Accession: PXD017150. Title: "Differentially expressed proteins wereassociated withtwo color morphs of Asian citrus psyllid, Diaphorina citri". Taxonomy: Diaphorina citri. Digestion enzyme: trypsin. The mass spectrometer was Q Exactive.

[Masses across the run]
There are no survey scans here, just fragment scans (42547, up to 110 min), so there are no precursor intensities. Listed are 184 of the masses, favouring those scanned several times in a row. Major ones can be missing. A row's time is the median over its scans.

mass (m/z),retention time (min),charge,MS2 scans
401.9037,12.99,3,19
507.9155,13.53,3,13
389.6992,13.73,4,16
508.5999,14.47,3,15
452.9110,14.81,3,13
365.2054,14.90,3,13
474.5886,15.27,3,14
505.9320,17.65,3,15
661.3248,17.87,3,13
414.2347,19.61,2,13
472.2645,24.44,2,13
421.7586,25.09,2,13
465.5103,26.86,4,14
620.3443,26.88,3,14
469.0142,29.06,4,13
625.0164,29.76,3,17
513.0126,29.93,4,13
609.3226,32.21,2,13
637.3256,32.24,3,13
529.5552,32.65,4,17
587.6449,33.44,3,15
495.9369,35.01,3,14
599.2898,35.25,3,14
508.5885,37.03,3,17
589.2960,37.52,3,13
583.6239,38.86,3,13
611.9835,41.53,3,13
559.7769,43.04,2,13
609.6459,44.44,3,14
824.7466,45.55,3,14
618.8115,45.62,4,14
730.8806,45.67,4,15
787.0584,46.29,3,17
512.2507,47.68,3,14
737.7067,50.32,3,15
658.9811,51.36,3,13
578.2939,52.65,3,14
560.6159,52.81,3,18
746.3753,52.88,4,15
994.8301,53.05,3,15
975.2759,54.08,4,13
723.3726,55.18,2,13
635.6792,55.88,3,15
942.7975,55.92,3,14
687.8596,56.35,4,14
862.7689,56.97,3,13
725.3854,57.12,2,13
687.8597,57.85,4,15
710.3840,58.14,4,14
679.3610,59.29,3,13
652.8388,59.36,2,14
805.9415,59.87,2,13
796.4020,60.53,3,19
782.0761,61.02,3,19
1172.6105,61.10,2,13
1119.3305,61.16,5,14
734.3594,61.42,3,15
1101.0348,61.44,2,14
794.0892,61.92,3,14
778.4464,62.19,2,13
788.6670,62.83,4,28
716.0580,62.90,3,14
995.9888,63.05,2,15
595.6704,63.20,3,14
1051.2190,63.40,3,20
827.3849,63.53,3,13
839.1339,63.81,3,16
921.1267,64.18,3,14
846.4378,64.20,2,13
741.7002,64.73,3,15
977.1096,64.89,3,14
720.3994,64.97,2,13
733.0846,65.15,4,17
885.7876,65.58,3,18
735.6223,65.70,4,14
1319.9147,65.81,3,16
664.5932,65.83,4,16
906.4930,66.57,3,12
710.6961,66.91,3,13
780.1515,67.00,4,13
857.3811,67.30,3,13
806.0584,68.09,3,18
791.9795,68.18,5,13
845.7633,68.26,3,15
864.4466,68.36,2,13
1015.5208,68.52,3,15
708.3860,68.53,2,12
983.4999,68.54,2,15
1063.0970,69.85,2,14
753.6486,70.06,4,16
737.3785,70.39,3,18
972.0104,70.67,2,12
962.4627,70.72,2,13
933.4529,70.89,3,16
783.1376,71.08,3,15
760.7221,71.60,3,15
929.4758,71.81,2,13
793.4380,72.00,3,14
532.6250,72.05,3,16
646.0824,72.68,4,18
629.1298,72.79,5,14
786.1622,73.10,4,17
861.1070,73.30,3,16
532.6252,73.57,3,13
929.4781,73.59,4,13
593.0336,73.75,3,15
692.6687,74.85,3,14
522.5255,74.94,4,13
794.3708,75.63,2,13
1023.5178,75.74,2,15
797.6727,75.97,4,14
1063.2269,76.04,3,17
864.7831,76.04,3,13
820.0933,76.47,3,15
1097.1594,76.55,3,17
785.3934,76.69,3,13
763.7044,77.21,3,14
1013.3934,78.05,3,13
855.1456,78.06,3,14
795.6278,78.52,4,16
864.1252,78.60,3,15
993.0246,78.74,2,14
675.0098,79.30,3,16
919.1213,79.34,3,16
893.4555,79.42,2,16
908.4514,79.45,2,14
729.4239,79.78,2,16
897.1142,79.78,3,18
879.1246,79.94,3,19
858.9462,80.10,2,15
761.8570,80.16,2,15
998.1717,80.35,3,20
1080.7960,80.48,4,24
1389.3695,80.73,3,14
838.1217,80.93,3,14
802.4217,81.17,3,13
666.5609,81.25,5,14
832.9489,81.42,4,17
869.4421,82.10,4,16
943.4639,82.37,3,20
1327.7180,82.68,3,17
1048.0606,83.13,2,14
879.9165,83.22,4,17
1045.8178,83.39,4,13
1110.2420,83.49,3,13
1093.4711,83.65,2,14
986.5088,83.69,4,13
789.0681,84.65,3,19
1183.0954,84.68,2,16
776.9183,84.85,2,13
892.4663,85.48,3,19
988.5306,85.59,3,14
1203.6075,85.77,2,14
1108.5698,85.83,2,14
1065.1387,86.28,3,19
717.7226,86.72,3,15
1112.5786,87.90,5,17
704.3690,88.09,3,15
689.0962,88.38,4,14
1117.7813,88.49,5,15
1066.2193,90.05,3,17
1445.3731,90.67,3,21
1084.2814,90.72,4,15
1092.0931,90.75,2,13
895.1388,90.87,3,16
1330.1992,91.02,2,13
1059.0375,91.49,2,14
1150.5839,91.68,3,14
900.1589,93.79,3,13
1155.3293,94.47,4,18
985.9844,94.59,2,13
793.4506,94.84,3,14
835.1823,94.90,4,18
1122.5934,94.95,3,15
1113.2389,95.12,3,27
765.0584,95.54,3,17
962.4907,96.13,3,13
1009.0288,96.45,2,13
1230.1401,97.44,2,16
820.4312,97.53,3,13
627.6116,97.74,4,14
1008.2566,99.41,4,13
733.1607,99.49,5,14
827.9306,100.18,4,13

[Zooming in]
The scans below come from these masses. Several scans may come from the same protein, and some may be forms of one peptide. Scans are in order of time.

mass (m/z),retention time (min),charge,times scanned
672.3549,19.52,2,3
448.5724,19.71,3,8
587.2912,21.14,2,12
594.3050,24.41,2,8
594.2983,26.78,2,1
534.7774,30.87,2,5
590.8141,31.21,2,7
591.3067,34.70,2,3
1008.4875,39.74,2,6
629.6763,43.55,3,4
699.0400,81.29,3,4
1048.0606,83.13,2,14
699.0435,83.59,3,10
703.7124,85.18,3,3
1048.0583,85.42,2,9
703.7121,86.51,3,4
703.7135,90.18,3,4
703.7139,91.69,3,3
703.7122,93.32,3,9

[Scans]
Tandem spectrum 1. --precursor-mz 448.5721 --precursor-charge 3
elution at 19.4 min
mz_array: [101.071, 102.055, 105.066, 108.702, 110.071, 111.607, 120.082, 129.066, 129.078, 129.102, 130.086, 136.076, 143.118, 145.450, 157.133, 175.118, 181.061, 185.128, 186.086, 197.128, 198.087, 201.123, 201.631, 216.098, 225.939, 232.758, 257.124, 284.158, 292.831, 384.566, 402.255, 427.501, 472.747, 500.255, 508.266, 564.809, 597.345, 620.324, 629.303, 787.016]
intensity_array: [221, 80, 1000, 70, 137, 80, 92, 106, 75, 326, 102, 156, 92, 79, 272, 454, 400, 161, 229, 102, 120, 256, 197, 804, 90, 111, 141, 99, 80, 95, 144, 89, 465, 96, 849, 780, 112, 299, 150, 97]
Explained peaks: 101.071 -> Imm-Q; 102.055 -> Imm-E; 129.066 -> int. AG; 157.133 -> int. LA-CO; 175.118 -> y1; 185.128 -> int. LA; 186.086 -> int. GQ; 198.087 -> b2-H2O; 201.631 -> y3(2+); 216.098 -> b2; 257.124 -> int. AGQ; 402.255 -> y3; 472.747 -> y8(2+); 500.255 -> y4-NH3; 508.266 -> y9(2+); 564.809 -> y10(2+); 620.324 -> y11-NH3(2+); 629.303 -> y5-NH3
Match: SQLAGQLEDARR
ID confidence: very likely
Alternatives: none
From: Paramyosin, long form (LOC103508718, A0A3Q0IRX6)

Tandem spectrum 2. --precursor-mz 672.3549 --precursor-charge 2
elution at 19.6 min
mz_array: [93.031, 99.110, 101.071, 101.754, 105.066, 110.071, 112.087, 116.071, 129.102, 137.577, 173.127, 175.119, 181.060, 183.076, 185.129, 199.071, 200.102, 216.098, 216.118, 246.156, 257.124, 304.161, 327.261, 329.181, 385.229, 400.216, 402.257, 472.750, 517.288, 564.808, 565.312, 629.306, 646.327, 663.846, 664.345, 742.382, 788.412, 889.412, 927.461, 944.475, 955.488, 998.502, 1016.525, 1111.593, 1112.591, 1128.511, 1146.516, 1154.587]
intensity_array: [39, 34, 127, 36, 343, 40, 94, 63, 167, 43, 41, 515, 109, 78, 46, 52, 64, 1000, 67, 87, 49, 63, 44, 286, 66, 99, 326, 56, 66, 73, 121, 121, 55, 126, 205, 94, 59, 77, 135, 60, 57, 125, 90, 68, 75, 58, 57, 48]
Same neutral mass as scan 1, in a different charge state and at about the same time. The peaks in common include that scan's b2, y1, y3, y8(2+) and y10(2+).
Explained peaks: 101.071 -> Imm-Q; 112.087 -> Imm-R-NH3; 175.119 -> y1; 185.129 -> int. LA; 199.071 -> b2-NH3; 216.098 -> b2; 257.124 -> int. AGQ; 329.181 -> b3; 385.229 -> y3-NH3; 400.216 -> b4; 402.257 -> y3; 472.750 -> y8(2+); 517.288 -> y4; 564.808 -> y10(2+); 629.306 -> y5-NH3; 646.327 -> y5; 663.846 -> prec-NH3(2+); 742.382 -> y6-NH3; 927.461 -> y8-NH3; 998.502 -> y9-NH3; 1111.593 -> y10-NH3; 1112.591 -> y10-NH3 M+1
Match: SQLAGQLEDARR
ID confidence: near certain
Alternatives: none
From: Paramyosin, long form (LOC103508718, A0A3Q0IRX6)

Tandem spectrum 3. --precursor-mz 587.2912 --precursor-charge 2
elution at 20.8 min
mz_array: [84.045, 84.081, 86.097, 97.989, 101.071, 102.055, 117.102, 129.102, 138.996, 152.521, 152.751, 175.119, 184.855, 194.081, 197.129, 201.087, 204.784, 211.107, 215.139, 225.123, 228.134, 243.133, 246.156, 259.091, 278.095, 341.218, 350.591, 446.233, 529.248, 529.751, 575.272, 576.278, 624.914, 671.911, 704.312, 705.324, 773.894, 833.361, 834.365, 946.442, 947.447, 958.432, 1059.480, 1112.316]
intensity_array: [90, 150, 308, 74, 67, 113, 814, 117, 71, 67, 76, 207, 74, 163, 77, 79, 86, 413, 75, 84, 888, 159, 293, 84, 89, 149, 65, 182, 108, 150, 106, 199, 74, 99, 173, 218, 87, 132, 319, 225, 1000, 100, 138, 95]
Explained peaks: 84.045 -> Imm-E-H2O; 86.097 -> Imm-L/I; 101.071 -> Imm-Q; 102.055 -> Imm-E; 175.119 -> y1; 211.107 -> b2-NH3; 228.134 -> b2; 246.156 -> y2; 341.218 -> b3; 446.233 -> y4; 529.248 -> y9-NH3(2+); 575.272 -> y5; 704.312 -> y6; 833.361 -> y7; 946.442 -> y8
Match: VQLEEEAEAR
ID confidence: near certain
Alternatives: none
From: Paramyosin, long form (LOC103508718, A0A3Q0IRX6)

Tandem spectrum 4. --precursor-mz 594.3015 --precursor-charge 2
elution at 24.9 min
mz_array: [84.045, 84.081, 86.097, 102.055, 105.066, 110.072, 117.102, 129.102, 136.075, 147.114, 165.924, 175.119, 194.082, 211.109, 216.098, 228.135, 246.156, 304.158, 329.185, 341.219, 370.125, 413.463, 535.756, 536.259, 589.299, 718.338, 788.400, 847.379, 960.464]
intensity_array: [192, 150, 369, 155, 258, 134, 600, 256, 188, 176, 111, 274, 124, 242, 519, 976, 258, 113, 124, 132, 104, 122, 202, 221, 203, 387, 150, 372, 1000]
Explained peaks: 84.045 -> Imm-E-H2O; 86.097 -> Imm-L/I; 102.055 -> Imm-E; 175.119 -> y1; 211.109 -> b2-NH3; 228.135 -> b2; 246.156 -> y2; 341.219 -> b3; 535.756 -> y9-H2O(2+); 536.259 -> y9-H2O(2+) M+1; 589.299 -> y5; 718.338 -> y6; 847.379 -> y7; 960.464 -> y8
Match: VQLEEE(me)AEAR
ID confidence: toss-up
Alternatives: VQLEEEAE(me)AR - toss-up
Too few site-determining ions to place the modification firmly.
From: Paramyosin, long form (LOC103508718, A0A3Q0IRX6)

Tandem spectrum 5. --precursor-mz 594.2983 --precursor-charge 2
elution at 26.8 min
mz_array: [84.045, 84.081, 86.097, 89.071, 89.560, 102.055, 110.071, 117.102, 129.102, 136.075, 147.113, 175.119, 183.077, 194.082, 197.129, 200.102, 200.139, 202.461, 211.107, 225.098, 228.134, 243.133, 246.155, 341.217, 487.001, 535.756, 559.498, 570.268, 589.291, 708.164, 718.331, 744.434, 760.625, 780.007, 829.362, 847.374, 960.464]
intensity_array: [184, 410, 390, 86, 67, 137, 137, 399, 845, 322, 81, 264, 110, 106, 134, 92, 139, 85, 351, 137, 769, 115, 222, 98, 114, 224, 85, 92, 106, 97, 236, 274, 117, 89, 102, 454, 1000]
Explained peaks: 84.045 -> Imm-E-H2O; 86.097 -> Imm-L/I; 102.055 -> Imm-E; 175.119 -> y1; 200.139 -> a2; 211.107 -> b2-NH3; 228.134 -> b2; 243.133 -> int. LE; 246.155 -> y2; 341.217 -> b3; 535.756 -> y9-H2O(2+); 589.291 -> y5; 718.331 -> y6; 829.362 -> y7-H2O; 847.374 -> y7; 960.464 -> y8
Match: VQLEEE(me)AEAR
ID confidence: toss-up
Alternatives: VQLEEEAE(me)AR - toss-up
Too few site-determining ions to place the modification firmly.
From: Paramyosin, long form (LOC103508718, A0A3Q0IRX6)

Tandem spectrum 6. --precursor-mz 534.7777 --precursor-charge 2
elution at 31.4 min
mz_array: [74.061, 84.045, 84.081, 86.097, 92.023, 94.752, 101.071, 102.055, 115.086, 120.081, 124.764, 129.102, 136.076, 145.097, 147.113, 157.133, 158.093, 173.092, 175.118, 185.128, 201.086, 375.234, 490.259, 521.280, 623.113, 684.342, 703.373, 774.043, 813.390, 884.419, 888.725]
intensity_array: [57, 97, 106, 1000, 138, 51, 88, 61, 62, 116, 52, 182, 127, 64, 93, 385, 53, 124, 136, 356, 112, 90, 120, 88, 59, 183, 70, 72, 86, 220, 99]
Explained peaks: 84.045 -> Imm-E-H2O; 86.097 -> Imm-L/I; 101.071 -> Imm-Q; 102.055 -> Imm-E; 120.081 -> Imm-F; 136.076 -> Imm-Y; 157.133 -> a2; 158.093 -> y1-NH3; 173.092 -> int. AE-CO; 175.118 -> y1; 185.128 -> b2; 201.086 -> int. AE; 521.280 -> y4; 684.342 -> y5; 813.390 -> y6; 884.419 -> y7
Match: LAAEYAQFR
ID confidence: near certain
Alternatives: none
From: Paramyosin, long form (LOC103508718, A0A3Q0IRX6)

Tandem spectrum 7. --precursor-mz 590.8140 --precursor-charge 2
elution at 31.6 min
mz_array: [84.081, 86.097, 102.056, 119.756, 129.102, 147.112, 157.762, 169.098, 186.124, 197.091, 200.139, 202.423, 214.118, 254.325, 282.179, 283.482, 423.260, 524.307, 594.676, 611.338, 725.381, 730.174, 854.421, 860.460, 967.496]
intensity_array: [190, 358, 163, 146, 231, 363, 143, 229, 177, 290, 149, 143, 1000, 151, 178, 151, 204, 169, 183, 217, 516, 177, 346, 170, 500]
Explained peaks: 84.081 -> Imm-K-NH3; 86.097 -> Imm-L/I; 102.056 -> Imm-E; 129.102 -> y1-H2O; 147.112 -> y1; 186.124 -> a2; 197.091 -> b2-NH3; 214.118 -> b2; 423.260 -> y3; 524.307 -> y4; 611.338 -> y5; 725.381 -> y6; 854.421 -> y7
Match: VNLENSTYLK
ID confidence: near certain
Alternatives: none
From: Paramyosin, long form (LOC103508718, A0A3Q0IRX6)

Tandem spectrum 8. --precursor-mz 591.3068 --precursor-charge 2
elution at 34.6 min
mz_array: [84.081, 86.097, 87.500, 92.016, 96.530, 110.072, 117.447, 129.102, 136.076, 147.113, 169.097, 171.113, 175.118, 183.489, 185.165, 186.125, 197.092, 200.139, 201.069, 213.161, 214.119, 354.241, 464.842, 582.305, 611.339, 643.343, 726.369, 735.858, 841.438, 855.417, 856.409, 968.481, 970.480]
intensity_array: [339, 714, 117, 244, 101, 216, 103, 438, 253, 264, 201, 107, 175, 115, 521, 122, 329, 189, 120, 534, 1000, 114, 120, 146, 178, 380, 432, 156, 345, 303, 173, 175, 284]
Against scan 7, the neutral mass is about 0.99 Da heavier. The peaks in common include scan 7's b2, y1 and y5. Moved by the same mass: that scan's y6 to 726.369, y7 to 855.417.
Explained peaks: 84.081 -> Imm-K-NH3; 86.097 -> Imm-L/I; 129.102 -> y1-H2O; 136.076 -> Imm-Y; 147.113 -> y1; 186.125 -> a2; 197.092 -> b2-NH3; 214.119 -> b2; 582.305 -> prec-H2O(2+); 611.339 -> y5; 726.369 -> y6; 855.417 -> y7; 968.481 -> y8
Match: VNLEN(deam)STYLK
ID confidence: near certain
Alternatives: none
From: Paramyosin, long form (LOC103508718, A0A3Q0IRX6)

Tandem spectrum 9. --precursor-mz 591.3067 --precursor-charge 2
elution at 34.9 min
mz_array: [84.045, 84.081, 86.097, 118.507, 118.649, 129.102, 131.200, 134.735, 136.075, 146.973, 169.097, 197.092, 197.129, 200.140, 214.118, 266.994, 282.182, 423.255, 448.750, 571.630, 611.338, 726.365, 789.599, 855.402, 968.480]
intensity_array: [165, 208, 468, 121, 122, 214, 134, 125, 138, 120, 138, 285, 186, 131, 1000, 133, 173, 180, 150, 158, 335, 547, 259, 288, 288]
Same precursor as scan 8 and at about the same time. Recurring here: that scan's b2, y5, y6, y7 and y8.
Explained peaks: 84.045 -> Imm-E-H2O; 84.081 -> Imm-K-NH3; 86.097 -> Imm-L/I; 129.102 -> y1-H2O; 136.075 -> Imm-Y; 197.092 -> b2-NH3; 214.118 -> b2; 423.255 -> y3; 611.338 -> y5; 726.365 -> y6; 855.402 -> y7; 968.480 -> y8
Match: VNLEN(deam)STYLK
ID confidence: near certain
Alternatives: none
From: Paramyosin, long form (LOC103508718, A0A3Q0IRX6)

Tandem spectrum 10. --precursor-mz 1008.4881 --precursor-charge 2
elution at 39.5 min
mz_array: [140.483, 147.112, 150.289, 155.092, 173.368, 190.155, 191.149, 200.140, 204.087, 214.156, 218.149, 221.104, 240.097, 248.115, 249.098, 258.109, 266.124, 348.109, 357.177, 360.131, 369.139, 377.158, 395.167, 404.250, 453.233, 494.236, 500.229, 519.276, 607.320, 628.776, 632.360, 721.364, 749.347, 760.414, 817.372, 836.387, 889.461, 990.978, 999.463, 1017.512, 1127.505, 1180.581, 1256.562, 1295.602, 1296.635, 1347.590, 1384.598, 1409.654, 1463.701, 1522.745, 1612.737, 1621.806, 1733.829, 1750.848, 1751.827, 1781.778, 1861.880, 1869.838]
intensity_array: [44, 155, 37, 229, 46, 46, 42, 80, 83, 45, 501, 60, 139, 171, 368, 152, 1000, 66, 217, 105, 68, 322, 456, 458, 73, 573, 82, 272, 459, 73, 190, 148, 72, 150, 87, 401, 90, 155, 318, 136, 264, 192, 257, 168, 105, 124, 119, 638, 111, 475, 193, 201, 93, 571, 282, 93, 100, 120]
Explained peaks: 147.112 -> y1; 200.140 -> y2-H2O; 218.149 -> y2; 240.097 -> int. QE-H2O; 248.115 -> b2-H2O; 249.098 -> b2-NH3; 258.109 -> int. QE; 266.124 -> b2; 357.177 -> int. QEV; 377.158 -> b3-H2O; 395.167 -> b3; 404.250 -> y4; 494.236 -> b4; 500.229 -> b8(2+); 519.276 -> y5; 607.320 -> b5; 628.776 -> b10(2+); 632.360 -> y6; 721.364 -> b6; 749.347 -> b12(2+); 760.414 -> y7; 836.387 -> b7; 889.461 -> y8; 999.463 -> b8; 1017.512 -> y9; 1127.505 -> b9; 1180.581 -> y10; 1256.562 -> b10; 1295.602 -> y11; 1384.598 -> b11; 1409.654 -> y12; 1522.745 -> y13; 1612.737 -> b13; 1621.806 -> y14; 1733.829 -> y15-NH3; 1750.848 -> y15; 1781.778 -> b15-NH3; 1861.880 -> y16-NH3; 1869.838 -> b16
Match: HQEVINDYQEQLDSVAK
ID confidence: near certain
Alternatives: none
From: Paramyosin, long form (LOC103508718, A0A3Q0IRX6)

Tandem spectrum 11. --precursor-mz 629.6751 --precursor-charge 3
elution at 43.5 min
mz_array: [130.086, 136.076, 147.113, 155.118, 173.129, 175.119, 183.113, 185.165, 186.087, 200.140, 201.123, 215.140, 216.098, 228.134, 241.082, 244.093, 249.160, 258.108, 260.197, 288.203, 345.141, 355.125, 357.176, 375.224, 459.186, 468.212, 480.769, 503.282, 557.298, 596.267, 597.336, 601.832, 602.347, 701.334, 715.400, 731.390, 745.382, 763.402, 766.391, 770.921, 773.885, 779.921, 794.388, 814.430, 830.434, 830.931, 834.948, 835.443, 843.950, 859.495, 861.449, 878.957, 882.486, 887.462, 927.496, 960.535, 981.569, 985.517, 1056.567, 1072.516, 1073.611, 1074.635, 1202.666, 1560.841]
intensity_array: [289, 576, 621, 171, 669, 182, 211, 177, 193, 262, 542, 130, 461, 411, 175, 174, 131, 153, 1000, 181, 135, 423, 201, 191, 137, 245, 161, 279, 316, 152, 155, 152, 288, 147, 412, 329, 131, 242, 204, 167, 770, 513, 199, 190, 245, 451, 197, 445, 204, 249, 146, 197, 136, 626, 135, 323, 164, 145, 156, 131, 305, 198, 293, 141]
Explained peaks: 130.086 -> y1-NH3; 147.113 -> y1; 173.129 -> a2; 183.113 -> b2-H2O; 200.140 -> int. NL-CO; 201.123 -> b2; 215.140 -> int. LT; 216.098 -> int. SQ; 228.134 -> int. NL; 244.093 -> int. EN; 258.108 -> int. QE; 260.197 -> y2; 345.141 -> int. SQE; 357.176 -> int. ENL; 375.224 -> y3; 459.186 -> int. SQEN; 480.769 -> y8(2+); 503.282 -> y4; 601.832 -> y10(2+); 602.347 -> y5; 715.400 -> y12(2+); 731.390 -> y6; 770.921 -> y13-H2O(2+); 779.921 -> y13(2+); 834.948 -> y14-H2O(2+); 835.443 -> y14-NH3(2+); 843.950 -> y14(2+); 859.495 -> y7; 878.957 -> y15-NH3(2+); 887.462 -> y15(2+); 960.535 -> y8; 1073.611 -> y9; 1202.666 -> y10
Match: LSQENLELTKEVQDLK
ID confidence: near certain
Alternatives: none
From: Paramyosin, long form (LOC103508718, A0A3Q0IRX6)

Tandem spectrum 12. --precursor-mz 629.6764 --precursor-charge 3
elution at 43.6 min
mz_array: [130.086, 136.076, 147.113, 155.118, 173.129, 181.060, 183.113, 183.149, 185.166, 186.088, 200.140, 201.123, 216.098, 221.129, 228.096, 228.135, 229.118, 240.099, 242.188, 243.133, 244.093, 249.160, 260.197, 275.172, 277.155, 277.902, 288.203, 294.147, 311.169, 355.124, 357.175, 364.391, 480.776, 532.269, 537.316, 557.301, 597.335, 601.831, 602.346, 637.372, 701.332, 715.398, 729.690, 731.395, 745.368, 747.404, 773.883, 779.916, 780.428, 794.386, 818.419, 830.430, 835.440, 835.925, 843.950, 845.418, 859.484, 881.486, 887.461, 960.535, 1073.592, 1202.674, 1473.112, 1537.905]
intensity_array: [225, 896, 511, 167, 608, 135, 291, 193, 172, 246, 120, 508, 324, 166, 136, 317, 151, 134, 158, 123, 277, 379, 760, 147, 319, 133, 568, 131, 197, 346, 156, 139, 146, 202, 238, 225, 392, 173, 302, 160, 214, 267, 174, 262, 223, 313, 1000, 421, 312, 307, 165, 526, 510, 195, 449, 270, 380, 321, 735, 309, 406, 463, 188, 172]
The same precursor as scan 11 and at about the same time. The peaks in common include scan 11's y8, y8(2+), y10, y10(2+), y12(2+), y13(2+), y14(2+) and y15(2+).
Explained peaks: 130.086 -> y1-NH3; 147.113 -> y1; 173.129 -> a2; 183.113 -> b2-H2O; 201.123 -> b2; 242.188 -> y2-H2O; 260.197 -> y2; 311.169 -> b3-H2O; 357.175 -> int. ENL; 480.776 -> y8(2+); 537.316 -> y9(2+); 601.831 -> y10(2+); 602.346 -> y5; 715.398 -> y12(2+); 731.395 -> y6; 779.916 -> y13(2+); 835.440 -> y14-NH3(2+); 843.950 -> y14(2+); 859.484 -> y7; 887.461 -> y15(2+); 960.535 -> y8; 1202.674 -> y10
Match: LSQENLELTKEVQDLK
ID confidence: near certain
Alternatives: none
From: Paramyosin, long form (LOC103508718, A0A3Q0IRX6)

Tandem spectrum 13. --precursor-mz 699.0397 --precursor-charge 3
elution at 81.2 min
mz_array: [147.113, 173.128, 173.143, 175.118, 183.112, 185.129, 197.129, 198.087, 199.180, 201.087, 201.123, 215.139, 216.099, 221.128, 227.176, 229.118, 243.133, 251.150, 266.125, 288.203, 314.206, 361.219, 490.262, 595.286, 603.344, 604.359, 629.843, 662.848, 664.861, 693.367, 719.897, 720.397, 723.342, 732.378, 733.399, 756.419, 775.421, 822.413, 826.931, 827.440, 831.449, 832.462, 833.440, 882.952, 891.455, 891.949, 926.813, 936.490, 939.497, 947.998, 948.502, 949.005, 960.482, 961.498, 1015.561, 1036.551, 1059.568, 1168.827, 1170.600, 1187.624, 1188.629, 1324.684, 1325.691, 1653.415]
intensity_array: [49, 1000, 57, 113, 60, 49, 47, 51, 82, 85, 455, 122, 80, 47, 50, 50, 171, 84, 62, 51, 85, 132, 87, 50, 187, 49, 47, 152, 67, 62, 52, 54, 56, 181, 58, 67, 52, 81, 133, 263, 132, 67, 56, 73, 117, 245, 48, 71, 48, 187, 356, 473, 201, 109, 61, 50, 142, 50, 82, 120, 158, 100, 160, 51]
Explained peaks: 173.128 -> a2; 175.118 -> y1; 183.112 -> b2-H2O; 198.087 -> int. SQ-H2O; 199.180 -> int. LL-CO; 201.123 -> b2; 215.139 -> int. LE-CO; 216.099 -> int. SQ; 227.176 -> int. LL; 229.118 -> int. VE; 243.133 -> int. LE; 251.150 -> int. LH; 266.125 -> int. HQ; 314.206 -> b3; 361.219 -> y3; 490.262 -> y4; 603.344 -> y5; 662.848 -> y11(2+); 693.367 -> prec-NH3(3+); 732.378 -> y6; 826.931 -> y14(2+); 831.449 -> y7; 882.952 -> y15-NH3(2+); 891.455 -> y15(2+); 891.949 -> y15(2+) M+1; 947.998 -> y16(2+); 948.502 -> y16(2+) M+1; 949.005 -> y16(2+) M+2; 1036.551 -> b9; 1059.568 -> y9; 1170.600 -> y10-NH3; 1187.624 -> y10; 1188.629 -> y10 M+1; 1324.684 -> y11; 1325.691 -> y11 M+1
Match: SLLESQLHQVEVELESVR
ID confidence: near certain
Alternatives: none
From: Paramyosin, long form (LOC103508718, A0A3Q0IRX6)

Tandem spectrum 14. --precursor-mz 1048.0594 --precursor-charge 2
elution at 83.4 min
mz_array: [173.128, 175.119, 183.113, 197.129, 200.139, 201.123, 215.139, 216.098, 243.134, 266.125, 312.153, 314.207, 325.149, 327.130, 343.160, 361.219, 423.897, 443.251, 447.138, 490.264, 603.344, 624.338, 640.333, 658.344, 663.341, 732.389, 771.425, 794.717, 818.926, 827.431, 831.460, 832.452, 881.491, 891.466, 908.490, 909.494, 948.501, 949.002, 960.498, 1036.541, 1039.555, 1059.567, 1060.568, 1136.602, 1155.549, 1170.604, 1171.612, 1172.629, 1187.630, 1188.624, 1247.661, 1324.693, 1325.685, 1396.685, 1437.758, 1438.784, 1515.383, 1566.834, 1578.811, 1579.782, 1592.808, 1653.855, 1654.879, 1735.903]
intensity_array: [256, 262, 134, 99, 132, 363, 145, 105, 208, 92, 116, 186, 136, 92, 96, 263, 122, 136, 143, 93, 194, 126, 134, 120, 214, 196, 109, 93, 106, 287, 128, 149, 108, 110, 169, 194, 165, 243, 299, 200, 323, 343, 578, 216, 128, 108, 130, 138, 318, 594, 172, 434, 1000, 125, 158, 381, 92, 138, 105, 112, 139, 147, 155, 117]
Same neutral mass as scan 13, in a different charge state, but 2 min later. Recurring here: that scan's y4, y5, y6, y7, y9, y10, y11 and y15(2+).
Explained peaks: 173.128 -> a2; 175.119 -> y1; 183.113 -> b2-H2O; 201.123 -> b2; 314.207 -> b3; 361.219 -> y3; 443.251 -> b4; 490.264 -> y4; 603.344 -> y5; 640.333 -> b6-H2O; 658.344 -> b6; 732.389 -> y6; 771.425 -> b7; 831.460 -> y7; 891.466 -> y15(2+); 908.490 -> b8; 909.494 -> b8 M+1; 960.498 -> y8; 1036.541 -> b9; 1039.555 -> prec-NH3(2+); 1059.567 -> y9; 1170.604 -> y10-NH3; 1171.612 -> y10-NH3 M+1; 1187.630 -> y10; 1324.693 -> y11; 1437.758 -> y12
Match: SLLESQLHQVEVELESVR
ID confidence: near certain
Alternatives: none
From: Paramyosin, long form (LOC103508718, A0A3Q0IRX6)

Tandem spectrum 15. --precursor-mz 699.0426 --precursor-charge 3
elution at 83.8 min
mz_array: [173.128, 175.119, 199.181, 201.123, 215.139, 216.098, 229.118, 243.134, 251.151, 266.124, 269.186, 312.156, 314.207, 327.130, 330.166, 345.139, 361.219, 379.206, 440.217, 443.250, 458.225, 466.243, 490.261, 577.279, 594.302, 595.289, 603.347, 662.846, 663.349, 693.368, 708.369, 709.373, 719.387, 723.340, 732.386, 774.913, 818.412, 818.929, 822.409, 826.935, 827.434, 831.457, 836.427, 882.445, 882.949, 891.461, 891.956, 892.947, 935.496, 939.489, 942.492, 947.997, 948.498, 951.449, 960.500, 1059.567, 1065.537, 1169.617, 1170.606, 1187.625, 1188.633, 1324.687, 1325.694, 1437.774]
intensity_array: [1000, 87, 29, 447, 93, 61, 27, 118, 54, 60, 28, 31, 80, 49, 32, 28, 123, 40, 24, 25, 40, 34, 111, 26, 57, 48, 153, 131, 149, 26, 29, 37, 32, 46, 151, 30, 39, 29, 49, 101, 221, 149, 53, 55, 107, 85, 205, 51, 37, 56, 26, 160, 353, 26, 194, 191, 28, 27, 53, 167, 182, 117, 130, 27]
Same neutral mass as scan 14, in a different charge state and at about the same time. The peaks in common include scan 14's y6, y7, y8, y9, y10, y11, y12 and y15(2+).
Explained peaks: 173.128 -> a2; 175.119 -> y1; 201.123 -> b2; 215.139 -> int. LE-CO; 216.098 -> int. SQ; 229.118 -> int. VE; 243.134 -> int. LE; 251.151 -> int. LH; 266.124 -> int. HQ; 312.156 -> int. LES-H2O; 314.207 -> b3; 327.130 -> int. ESQ-H2O; 330.166 -> int. LES; 345.139 -> int. ESQ; 361.219 -> y3; 379.206 -> int. QLH; 443.250 -> b4; 458.225 -> int. LESQ; 466.243 -> int. SQLH; 490.261 -> y4; 603.347 -> y5; 662.846 -> y11(2+); 663.349 -> y11(2+) M+1; 693.368 -> prec-NH3(3+); 719.387 -> y12(2+); 732.386 -> y6; 818.412 -> y14-NH3(2+); 826.935 -> y14(2+); 831.457 -> y7; 882.445 -> y15-H2O(2+); 882.949 -> y15-NH3(2+); 891.461 -> y15(2+); 939.489 -> y16-NH3(2+); 942.492 -> y8-H2O; 947.997 -> y16(2+); 948.498 -> y16(2+) M+1; 960.500 -> y8; 1059.567 -> y9; 1169.617 -> y10-H2O; 1170.606 -> y10-NH3; 1187.625 -> y10; 1188.633 -> y10 M+1; 1324.687 -> y11; 1325.694 -> y11 M+1; 1437.774 -> y12
Match: SLLESQLHQVEVELESVR
ID confidence: near certain
Alternatives: none
From: Paramyosin, long form (LOC103508718, A0A3Q0IRX6)

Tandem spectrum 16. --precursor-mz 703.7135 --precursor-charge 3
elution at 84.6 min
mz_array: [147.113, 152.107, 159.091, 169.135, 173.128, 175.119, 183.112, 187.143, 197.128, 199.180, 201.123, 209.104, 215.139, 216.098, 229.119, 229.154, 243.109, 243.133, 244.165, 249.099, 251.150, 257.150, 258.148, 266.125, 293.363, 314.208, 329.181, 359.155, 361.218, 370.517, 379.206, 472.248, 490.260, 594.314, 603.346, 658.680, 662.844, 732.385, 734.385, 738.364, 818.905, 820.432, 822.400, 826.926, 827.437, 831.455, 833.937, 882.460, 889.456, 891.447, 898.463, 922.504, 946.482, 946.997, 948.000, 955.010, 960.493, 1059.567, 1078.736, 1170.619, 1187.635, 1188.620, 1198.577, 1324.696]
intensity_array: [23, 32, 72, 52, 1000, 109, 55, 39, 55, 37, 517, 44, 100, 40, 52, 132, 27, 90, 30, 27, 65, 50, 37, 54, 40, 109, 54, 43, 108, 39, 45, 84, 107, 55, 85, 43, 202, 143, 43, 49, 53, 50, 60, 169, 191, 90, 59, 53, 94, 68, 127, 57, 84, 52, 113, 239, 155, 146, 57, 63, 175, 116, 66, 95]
Against scan 15, the neutral mass is about 14.01 Da heavier. The peaks in common include that scan's y6, y7, y8, y9, y10, y11, y11(2+) and y14(2+). Moved by the same mass, divided by the ion's charge: scan 15's y15(2+) to 898.463, y16(2+) to 955.010.
Explained peaks: 173.128 -> a2; 175.119 -> y1; 183.112 -> b2-H2O; 201.123 -> b2; 215.139 -> int. EL-CO; 216.098 -> int. SQ; 229.119 -> int. VE; 229.154 -> int. LE(me)-CO; 243.133 -> int. EL; 251.150 -> int. LH; 257.150 -> int. LE(me); 266.125 -> int. HQ; 314.208 -> b3; 329.181 -> int. SQL; 359.155 -> int. E(me)SQ; 361.218 -> y3; 379.206 -> int. QLH; 472.248 -> y4-H2O; 490.260 -> y4; 594.314 -> y10(2+); 603.346 -> y5; 662.844 -> y11(2+); 732.385 -> y6; 826.926 -> y14(2+); 831.455 -> y7; 889.456 -> y15-H2O(2+); 898.463 -> y15(2+); 922.504 -> b8; 946.482 -> y16-NH3(2+); 955.010 -> y16(2+); 960.493 -> y8; 1059.567 -> y9; 1170.619 -> y10-NH3; 1187.635 -> y10; 1324.696 -> y11
Match: SLLE(me)SQLHQVEVELESVR
ID confidence: very likely
Alternatives: none
From: Paramyosin, long form (LOC103508718, A0A3Q0IRX6)

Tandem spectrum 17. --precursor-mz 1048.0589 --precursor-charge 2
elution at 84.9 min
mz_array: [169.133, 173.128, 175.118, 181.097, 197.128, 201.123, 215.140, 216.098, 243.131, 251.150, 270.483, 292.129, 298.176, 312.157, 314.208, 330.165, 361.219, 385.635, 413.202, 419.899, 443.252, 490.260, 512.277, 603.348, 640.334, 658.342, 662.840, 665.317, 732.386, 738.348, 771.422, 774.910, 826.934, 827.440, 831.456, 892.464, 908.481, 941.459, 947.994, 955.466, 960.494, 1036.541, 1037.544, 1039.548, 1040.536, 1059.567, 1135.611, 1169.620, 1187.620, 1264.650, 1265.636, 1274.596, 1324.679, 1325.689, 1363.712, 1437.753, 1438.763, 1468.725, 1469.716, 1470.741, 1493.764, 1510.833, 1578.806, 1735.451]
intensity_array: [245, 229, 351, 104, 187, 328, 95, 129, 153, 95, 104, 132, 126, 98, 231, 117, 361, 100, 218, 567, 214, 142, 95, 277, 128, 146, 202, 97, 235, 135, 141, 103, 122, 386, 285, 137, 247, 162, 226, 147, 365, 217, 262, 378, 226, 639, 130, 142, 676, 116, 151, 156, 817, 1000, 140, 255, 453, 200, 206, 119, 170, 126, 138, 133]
The same precursor as scan 14, but 2 min later. Recurring here: scan 14's y5, y6, y7, y8, y9, y10, y11 and y12.
Explained peaks: 173.128 -> a2; 175.118 -> y1; 201.123 -> b2; 215.140 -> int. LE-CO; 216.098 -> int. SQ; 243.131 -> int. LE; 251.150 -> int. LH; 312.157 -> int. LES-H2O; 314.208 -> b3; 330.165 -> int. LES; 361.219 -> y3; 443.252 -> b4; 490.260 -> y4; 512.277 -> b5-H2O; 603.348 -> y5; 640.334 -> b6-H2O; 658.342 -> b6; 662.840 -> y11(2+); 732.386 -> y6; 771.422 -> b7; 774.910 -> y13-NH3(2+); 826.934 -> y14(2+); 831.456 -> y7; 908.481 -> b8; 947.994 -> y16(2+); 960.494 -> y8; 1036.541 -> b9; 1037.544 -> b9 M+1; 1039.548 -> prec-NH3(2+); 1059.567 -> y9; 1135.611 -> b10; 1169.620 -> y10-H2O; 1187.620 -> y10; 1264.650 -> b11; 1324.679 -> y11; 1325.689 -> y11 M+1; 1363.712 -> b12; 1437.753 -> y12
Match: SLLESQLHQVEVELESVR
ID confidence: near certain
Alternatives: none
From: Paramyosin, long form (LOC103508718, A0A3Q0IRX6)

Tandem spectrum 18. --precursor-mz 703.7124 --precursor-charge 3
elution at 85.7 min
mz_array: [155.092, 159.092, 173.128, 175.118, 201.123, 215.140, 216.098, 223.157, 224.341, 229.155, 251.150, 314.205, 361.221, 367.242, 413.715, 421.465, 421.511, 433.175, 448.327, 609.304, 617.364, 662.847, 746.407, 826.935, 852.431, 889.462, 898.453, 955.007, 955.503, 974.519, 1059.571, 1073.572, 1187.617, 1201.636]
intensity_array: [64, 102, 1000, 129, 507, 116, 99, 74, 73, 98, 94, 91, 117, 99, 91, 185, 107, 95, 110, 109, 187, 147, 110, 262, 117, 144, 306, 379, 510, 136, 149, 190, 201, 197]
Same precursor as scan 16. A modification may sit on another residue here, which would move the fragments between the two sites. Recurring here: that scan's b2, b3, y1, y3, y15(2+) and y16(2+).
Explained peaks: 173.128 -> a2; 175.118 -> y1; 201.123 -> b2; 216.098 -> int. SQ; 223.157 -> int. LH-CO; 251.150 -> int. LH; 314.205 -> b3; 361.221 -> y3; 617.364 -> y5; 746.407 -> y6; 889.462 -> y15-H2O(2+); 898.453 -> y15(2+); 955.007 -> y16(2+); 955.503 -> y16(2+) M+1; 974.519 -> y8; 1073.572 -> y9; 1201.636 -> y10
Match: SLLESQLHQVEVELE(me)SVR
ID confidence: likely
Alternatives: SLLE(me)SQLHQVEVELESVR - long shot
Too few site-determining ions to place the modification firmly.
From: Paramyosin, long form (LOC103508718, A0A3Q0IRX6)

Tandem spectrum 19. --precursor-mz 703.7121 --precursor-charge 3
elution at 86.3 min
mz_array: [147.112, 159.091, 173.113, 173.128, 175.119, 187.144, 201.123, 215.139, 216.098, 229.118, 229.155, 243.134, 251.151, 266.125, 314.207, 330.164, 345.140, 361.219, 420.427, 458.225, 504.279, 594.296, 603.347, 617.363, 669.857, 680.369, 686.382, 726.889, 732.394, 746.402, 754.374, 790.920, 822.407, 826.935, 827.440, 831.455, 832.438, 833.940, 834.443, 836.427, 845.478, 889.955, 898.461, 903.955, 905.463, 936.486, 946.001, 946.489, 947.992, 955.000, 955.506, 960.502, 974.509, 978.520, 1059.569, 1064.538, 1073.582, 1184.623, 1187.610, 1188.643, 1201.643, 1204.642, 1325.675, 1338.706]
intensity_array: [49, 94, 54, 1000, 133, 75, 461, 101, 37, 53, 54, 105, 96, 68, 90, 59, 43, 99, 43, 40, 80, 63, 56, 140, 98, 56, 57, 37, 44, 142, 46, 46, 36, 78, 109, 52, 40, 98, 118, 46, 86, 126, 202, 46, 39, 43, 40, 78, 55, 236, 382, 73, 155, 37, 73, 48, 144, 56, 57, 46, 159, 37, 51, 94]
The same precursor as scan 16, but 2 min later. A modification may sit on another residue here, which would move the fragments between the two sites. The peaks in common include that scan's b2, b3, y1, y3, y15(2+) and y16(2+).
Explained peaks: 173.128 -> a2; 175.119 -> y1; 201.123 -> b2; 215.139 -> int. LE-CO; 216.098 -> int. SQ; 229.118 -> int. VE; 243.134 -> int. LE; 251.151 -> int. LH; 266.125 -> int. HQ; 314.207 -> b3; 330.164 -> int. LES; 345.140 -> int. ESQ; 361.219 -> y3; 458.225 -> int. LESQ; 504.279 -> y4; 617.363 -> y5; 669.857 -> y11(2+); 746.402 -> y6; 833.940 -> y14(2+); 834.443 -> y14(2+) M+1; 845.478 -> y7; 889.955 -> y15-NH3(2+); 898.461 -> y15(2+); 946.001 -> y16-H2O(2+); 946.489 -> y16-NH3(2+); 955.000 -> y16(2+); 955.506 -> y16(2+) M+1; 974.509 -> y8; 1073.582 -> y9; 1184.623 -> y10-NH3; 1201.643 -> y10; 1338.706 -> y11
Match: SLLESQLHQVEVELE(me)SVR
ID confidence: very likely
Alternatives: none
From: Paramyosin, long form (LOC103508718, A0A3Q0IRX6)

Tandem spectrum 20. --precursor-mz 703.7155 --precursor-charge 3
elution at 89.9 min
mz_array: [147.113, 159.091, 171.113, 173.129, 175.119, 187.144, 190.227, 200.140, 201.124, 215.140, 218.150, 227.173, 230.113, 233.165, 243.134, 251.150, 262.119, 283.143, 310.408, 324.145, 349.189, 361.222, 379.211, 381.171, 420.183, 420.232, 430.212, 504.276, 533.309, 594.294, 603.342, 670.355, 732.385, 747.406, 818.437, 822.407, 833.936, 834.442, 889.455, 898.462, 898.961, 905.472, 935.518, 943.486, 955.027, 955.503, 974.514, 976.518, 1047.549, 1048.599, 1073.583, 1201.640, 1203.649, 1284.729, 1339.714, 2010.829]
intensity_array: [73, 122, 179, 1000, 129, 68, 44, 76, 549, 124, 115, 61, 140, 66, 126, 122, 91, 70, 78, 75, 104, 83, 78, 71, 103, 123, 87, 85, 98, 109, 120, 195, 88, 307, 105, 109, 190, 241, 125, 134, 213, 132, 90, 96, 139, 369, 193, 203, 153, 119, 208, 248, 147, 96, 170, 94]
Same precursor as scan 16, but 5 min later. A modification may sit on another residue here, which would move the fragments between the two sites. The peaks in common include that scan's b2, y1, y3, y5, y6 and y15(2+).
Explained peaks: 173.129 -> a2; 175.119 -> y1; 201.124 -> b2; 361.222 -> y3; 379.211 -> int. QLH; 603.342 -> y5; 732.385 -> y6; 833.936 -> y14(2+); 834.442 -> y14(2+) M+1; 889.455 -> y15-H2O(2+); 898.462 -> y15(2+); 898.961 -> y15(2+) M+1; 974.514 -> y8; 1073.583 -> y9; 1201.640 -> y10
Match: SLLESQLHQVE(me)VELESVR
ID confidence: likely
Alternatives: none
From: Paramyosin, long form (LOC103508718, A0A3Q0IRX6), if the peptide is right

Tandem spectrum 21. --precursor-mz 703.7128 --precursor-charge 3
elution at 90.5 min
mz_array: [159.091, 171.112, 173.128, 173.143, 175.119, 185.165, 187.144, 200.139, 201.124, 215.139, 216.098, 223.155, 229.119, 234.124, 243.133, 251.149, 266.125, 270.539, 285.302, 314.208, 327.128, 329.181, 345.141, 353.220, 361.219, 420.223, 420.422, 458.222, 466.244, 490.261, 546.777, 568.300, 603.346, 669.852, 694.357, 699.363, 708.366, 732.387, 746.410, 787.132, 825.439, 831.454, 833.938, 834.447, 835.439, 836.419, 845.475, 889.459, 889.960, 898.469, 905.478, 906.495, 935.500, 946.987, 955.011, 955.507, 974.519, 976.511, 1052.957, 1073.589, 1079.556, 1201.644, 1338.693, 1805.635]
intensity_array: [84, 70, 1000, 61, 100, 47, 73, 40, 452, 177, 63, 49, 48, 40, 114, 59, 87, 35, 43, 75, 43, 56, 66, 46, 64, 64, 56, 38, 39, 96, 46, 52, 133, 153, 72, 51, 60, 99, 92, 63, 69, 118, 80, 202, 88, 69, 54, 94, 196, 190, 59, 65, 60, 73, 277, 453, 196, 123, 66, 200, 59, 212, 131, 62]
The same precursor as scan 16, but 6 min later. A modification may sit on another residue here, which would move the fragments between the two sites. Recurring here: scan 16's y1, y3, y4, y5, y6, y7, y15(2+) and y16(2+).
Explained peaks: 173.128 -> a2; 175.119 -> y1; 201.124 -> b2; 215.139 -> int. LE-CO; 216.098 -> int. SQ; 223.155 -> int. LH-CO; 229.119 -> int. VE; 243.133 -> int. LE; 251.149 -> int. LH; 266.125 -> int. HQ; 314.208 -> b3; 327.128 -> int. ESQ-H2O; 329.181 -> int. SQL; 345.141 -> int. ESQ; 361.219 -> y3; 458.222 -> int. LESQ; 466.244 -> int. SQLH; 490.261 -> y4; 568.300 -> b10(2+); 603.346 -> y5; 669.852 -> y11(2+); 732.387 -> y6; 825.439 -> y14-NH3(2+); 831.454 -> y7; 833.938 -> y14(2+); 889.459 -> y15-H2O(2+); 889.960 -> y15-NH3(2+); 898.469 -> y15(2+); 955.011 -> y16(2+); 955.507 -> y16(2+) M+1; 974.519 -> y8; 1073.589 -> y9; 1201.644 -> y10; 1338.693 -> y11
Match: SLLESQLHQVE(me)VELESVR
ID confidence: toss-up
Alternatives: SLLESQLHQVEVE(me)LESVR - long shot
Too few site-determining ions to place the modification firmly.
From: Paramyosin, long form (LOC103508718, A0A3Q0IRX6)

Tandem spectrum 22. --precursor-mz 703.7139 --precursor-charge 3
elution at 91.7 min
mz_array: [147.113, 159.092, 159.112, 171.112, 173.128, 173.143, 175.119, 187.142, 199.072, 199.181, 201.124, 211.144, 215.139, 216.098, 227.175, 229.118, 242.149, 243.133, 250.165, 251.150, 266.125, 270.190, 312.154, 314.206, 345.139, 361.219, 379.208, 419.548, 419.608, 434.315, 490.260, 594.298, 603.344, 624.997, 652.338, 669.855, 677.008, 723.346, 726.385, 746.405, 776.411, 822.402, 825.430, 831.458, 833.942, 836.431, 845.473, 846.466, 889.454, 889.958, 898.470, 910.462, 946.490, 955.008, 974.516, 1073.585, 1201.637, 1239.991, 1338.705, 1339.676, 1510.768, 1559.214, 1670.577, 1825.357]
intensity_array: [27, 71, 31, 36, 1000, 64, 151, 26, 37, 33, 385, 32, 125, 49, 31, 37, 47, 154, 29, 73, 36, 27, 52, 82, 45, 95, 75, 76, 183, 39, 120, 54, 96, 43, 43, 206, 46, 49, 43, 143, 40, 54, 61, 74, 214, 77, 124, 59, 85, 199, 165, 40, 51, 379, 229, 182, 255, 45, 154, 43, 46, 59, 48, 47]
Same precursor as scan 16, but 7 min later. A modification may sit on another residue here, which would move the fragments between the two sites. Recurring here: scan 16's b2, b3, y1, y3, y4, y5, y15(2+) and y16(2+).
Explained peaks: 173.128 -> a2; 175.119 -> y1; 199.181 -> int. LL-CO; 201.124 -> b2; 215.139 -> int. LE-CO; 216.098 -> int. SQ; 227.175 -> int. LL; 229.118 -> int. VE; 242.149 -> int. QL; 243.133 -> int. LE; 251.150 -> int. LH; 266.125 -> int. HQ; 314.206 -> b3; 345.139 -> int. ESQ; 361.219 -> y3; 379.208 -> int. QLH; 490.260 -> y4; 603.344 -> y5; 669.855 -> y11(2+); 746.405 -> y6; 825.430 -> y14-NH3(2+); 833.942 -> y14(2+); 845.473 -> y7; 889.454 -> y15-H2O(2+); 889.958 -> y15-NH3(2+); 898.470 -> y15(2+); 946.490 -> y16-NH3(2+); 955.008 -> y16(2+); 974.516 -> y8; 1073.585 -> y9; 1201.637 -> y10; 1338.705 -> y11
Match: SLLESQLHQVEVE(me)LESVR
ID confidence: very likely
Alternatives: none
From: Paramyosin, long form (LOC103508718, A0A3Q0IRX6)

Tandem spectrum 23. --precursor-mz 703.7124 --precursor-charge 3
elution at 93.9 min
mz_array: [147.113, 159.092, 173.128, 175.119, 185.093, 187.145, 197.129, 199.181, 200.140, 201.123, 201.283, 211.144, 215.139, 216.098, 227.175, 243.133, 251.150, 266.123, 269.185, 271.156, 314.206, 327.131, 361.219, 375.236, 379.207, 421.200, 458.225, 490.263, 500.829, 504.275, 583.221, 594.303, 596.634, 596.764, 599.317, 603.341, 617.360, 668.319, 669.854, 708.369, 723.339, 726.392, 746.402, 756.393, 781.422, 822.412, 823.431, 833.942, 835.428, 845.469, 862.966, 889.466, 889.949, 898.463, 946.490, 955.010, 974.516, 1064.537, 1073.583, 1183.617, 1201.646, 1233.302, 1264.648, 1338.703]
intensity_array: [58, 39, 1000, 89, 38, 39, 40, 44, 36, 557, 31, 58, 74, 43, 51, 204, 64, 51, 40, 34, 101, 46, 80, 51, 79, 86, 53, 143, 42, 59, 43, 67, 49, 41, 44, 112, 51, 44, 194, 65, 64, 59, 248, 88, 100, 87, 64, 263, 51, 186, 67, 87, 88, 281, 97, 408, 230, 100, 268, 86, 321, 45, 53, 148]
The same precursor as scan 19, but 8 min later. A modification may sit on another residue here, which would move the fragments between the two sites. The peaks in common include scan 19's y8, y9, y10, y11, y11(2+), y14(2+), y15(2+) and y16(2+).
Explained peaks: 173.128 -> a2; 175.119 -> y1; 199.181 -> int. LL-CO; 201.123 -> b2; 215.139 -> int. LE-CO; 216.098 -> int. SQ; 227.175 -> int. LL; 243.133 -> int. LE; 251.150 -> int. LH; 266.123 -> int. HQ; 314.206 -> b3; 361.219 -> y3; 379.207 -> int. QLH; 458.225 -> int. LESQ; 490.263 -> y4; 603.341 -> y5; 669.854 -> y11(2+); 726.392 -> y12(2+); 746.402 -> y6; 781.422 -> y13-H2O(2+); 833.942 -> y14(2+); 845.469 -> y7; 889.466 -> y15-H2O(2+); 889.949 -> y15-NH3(2+); 898.463 -> y15(2+); 946.490 -> y16-NH3(2+); 955.010 -> y16(2+); 974.516 -> y8; 1073.583 -> y9; 1183.617 -> y10-H2O; 1201.646 -> y10; 1264.648 -> b11; 1338.703 -> y11
Match: SLLESQLHQVEVE(me)LESVR
ID confidence: toss-up
Alternatives: SLLESQLHQVEVELE(me)SVR - long shot
Too few site-determining ions to place the modification firmly.
From: Paramyosin, long form (LOC103508718, A0A3Q0IRX6)

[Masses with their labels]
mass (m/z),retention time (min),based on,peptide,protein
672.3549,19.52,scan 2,SQLAGQLEDARR,"Paramyosin, long form (A0A3Q0IRX6)"
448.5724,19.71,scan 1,SQLAGQLEDARR,"Paramyosin, long form (A0A3Q0IRX6)"
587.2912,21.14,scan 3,VQLEEEAEAR,"Paramyosin, long form (A0A3Q0IRX6)"
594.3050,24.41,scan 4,VQLEEE(me)AEAR (site uncertain),"Paramyosin, long form (A0A3Q0IRX6)"
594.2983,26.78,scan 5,VQLEEE(me)AEAR (site uncertain),"Paramyosin, long form (A0A3Q0IRX6)"
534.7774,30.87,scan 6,LAAEYAQFR,"Paramyosin, long form (A0A3Q0IRX6)"
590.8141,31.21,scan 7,VNLENSTYLK,"Paramyosin, long form (A0A3Q0IRX6)"
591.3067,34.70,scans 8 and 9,VNLEN(deam)STYLK,"Paramyosin, long form (A0A3Q0IRX6)"
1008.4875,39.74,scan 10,HQEVINDYQEQLDSVAK,"Paramyosin, long form (A0A3Q0IRX6)"
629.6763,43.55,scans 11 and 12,LSQENLELTKEVQDLK,"Paramyosin, long form (A0A3Q0IRX6)"
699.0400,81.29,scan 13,SLLESQLHQVEVELESVR,"Paramyosin, long form (A0A3Q0IRX6)"
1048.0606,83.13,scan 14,SLLESQLHQVEVELESVR,"Paramyosin, long form (A0A3Q0IRX6)"
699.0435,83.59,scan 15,SLLESQLHQVEVELESVR,"Paramyosin, long form (A0A3Q0IRX6)"
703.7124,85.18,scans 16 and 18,SLLE(me)SQLHQVEVELESVR,"Paramyosin, long form (A0A3Q0IRX6)"
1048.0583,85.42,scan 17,SLLESQLHQVEVELESVR,"Paramyosin, long form (A0A3Q0IRX6)"
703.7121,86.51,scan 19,SLLESQLHQVEVELE(me)SVR,"Paramyosin, long form (A0A3Q0IRX6)"
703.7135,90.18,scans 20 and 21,SLLESQLHQVE(me)VELESVR (uncertain),"Paramyosin, long form (A0A3Q0IRX6), if the peptide is right"
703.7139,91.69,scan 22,SLLESQLHQVEVE(me)LESVR,"Paramyosin, long form (A0A3Q0IRX6)"
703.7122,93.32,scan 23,SLLESQLHQVEVE(me)LESVR (site uncertain),"Paramyosin, long form (A0A3Q0IRX6)"

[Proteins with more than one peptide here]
- Scans 1, 2, 3, 4, 5, 6, 7, 8, 9, 10, 11, 12, 13, 14, 15, 16, 17, 18, 19, 21, 22 and 23: 7 peptides of Paramyosin, long form (LOC103508718, A0A3Q0IRX6). These scans cover residues 352-360, 578-615, 625-652 and 725-741 of its 1349 residues. Scan 20 may belong here too.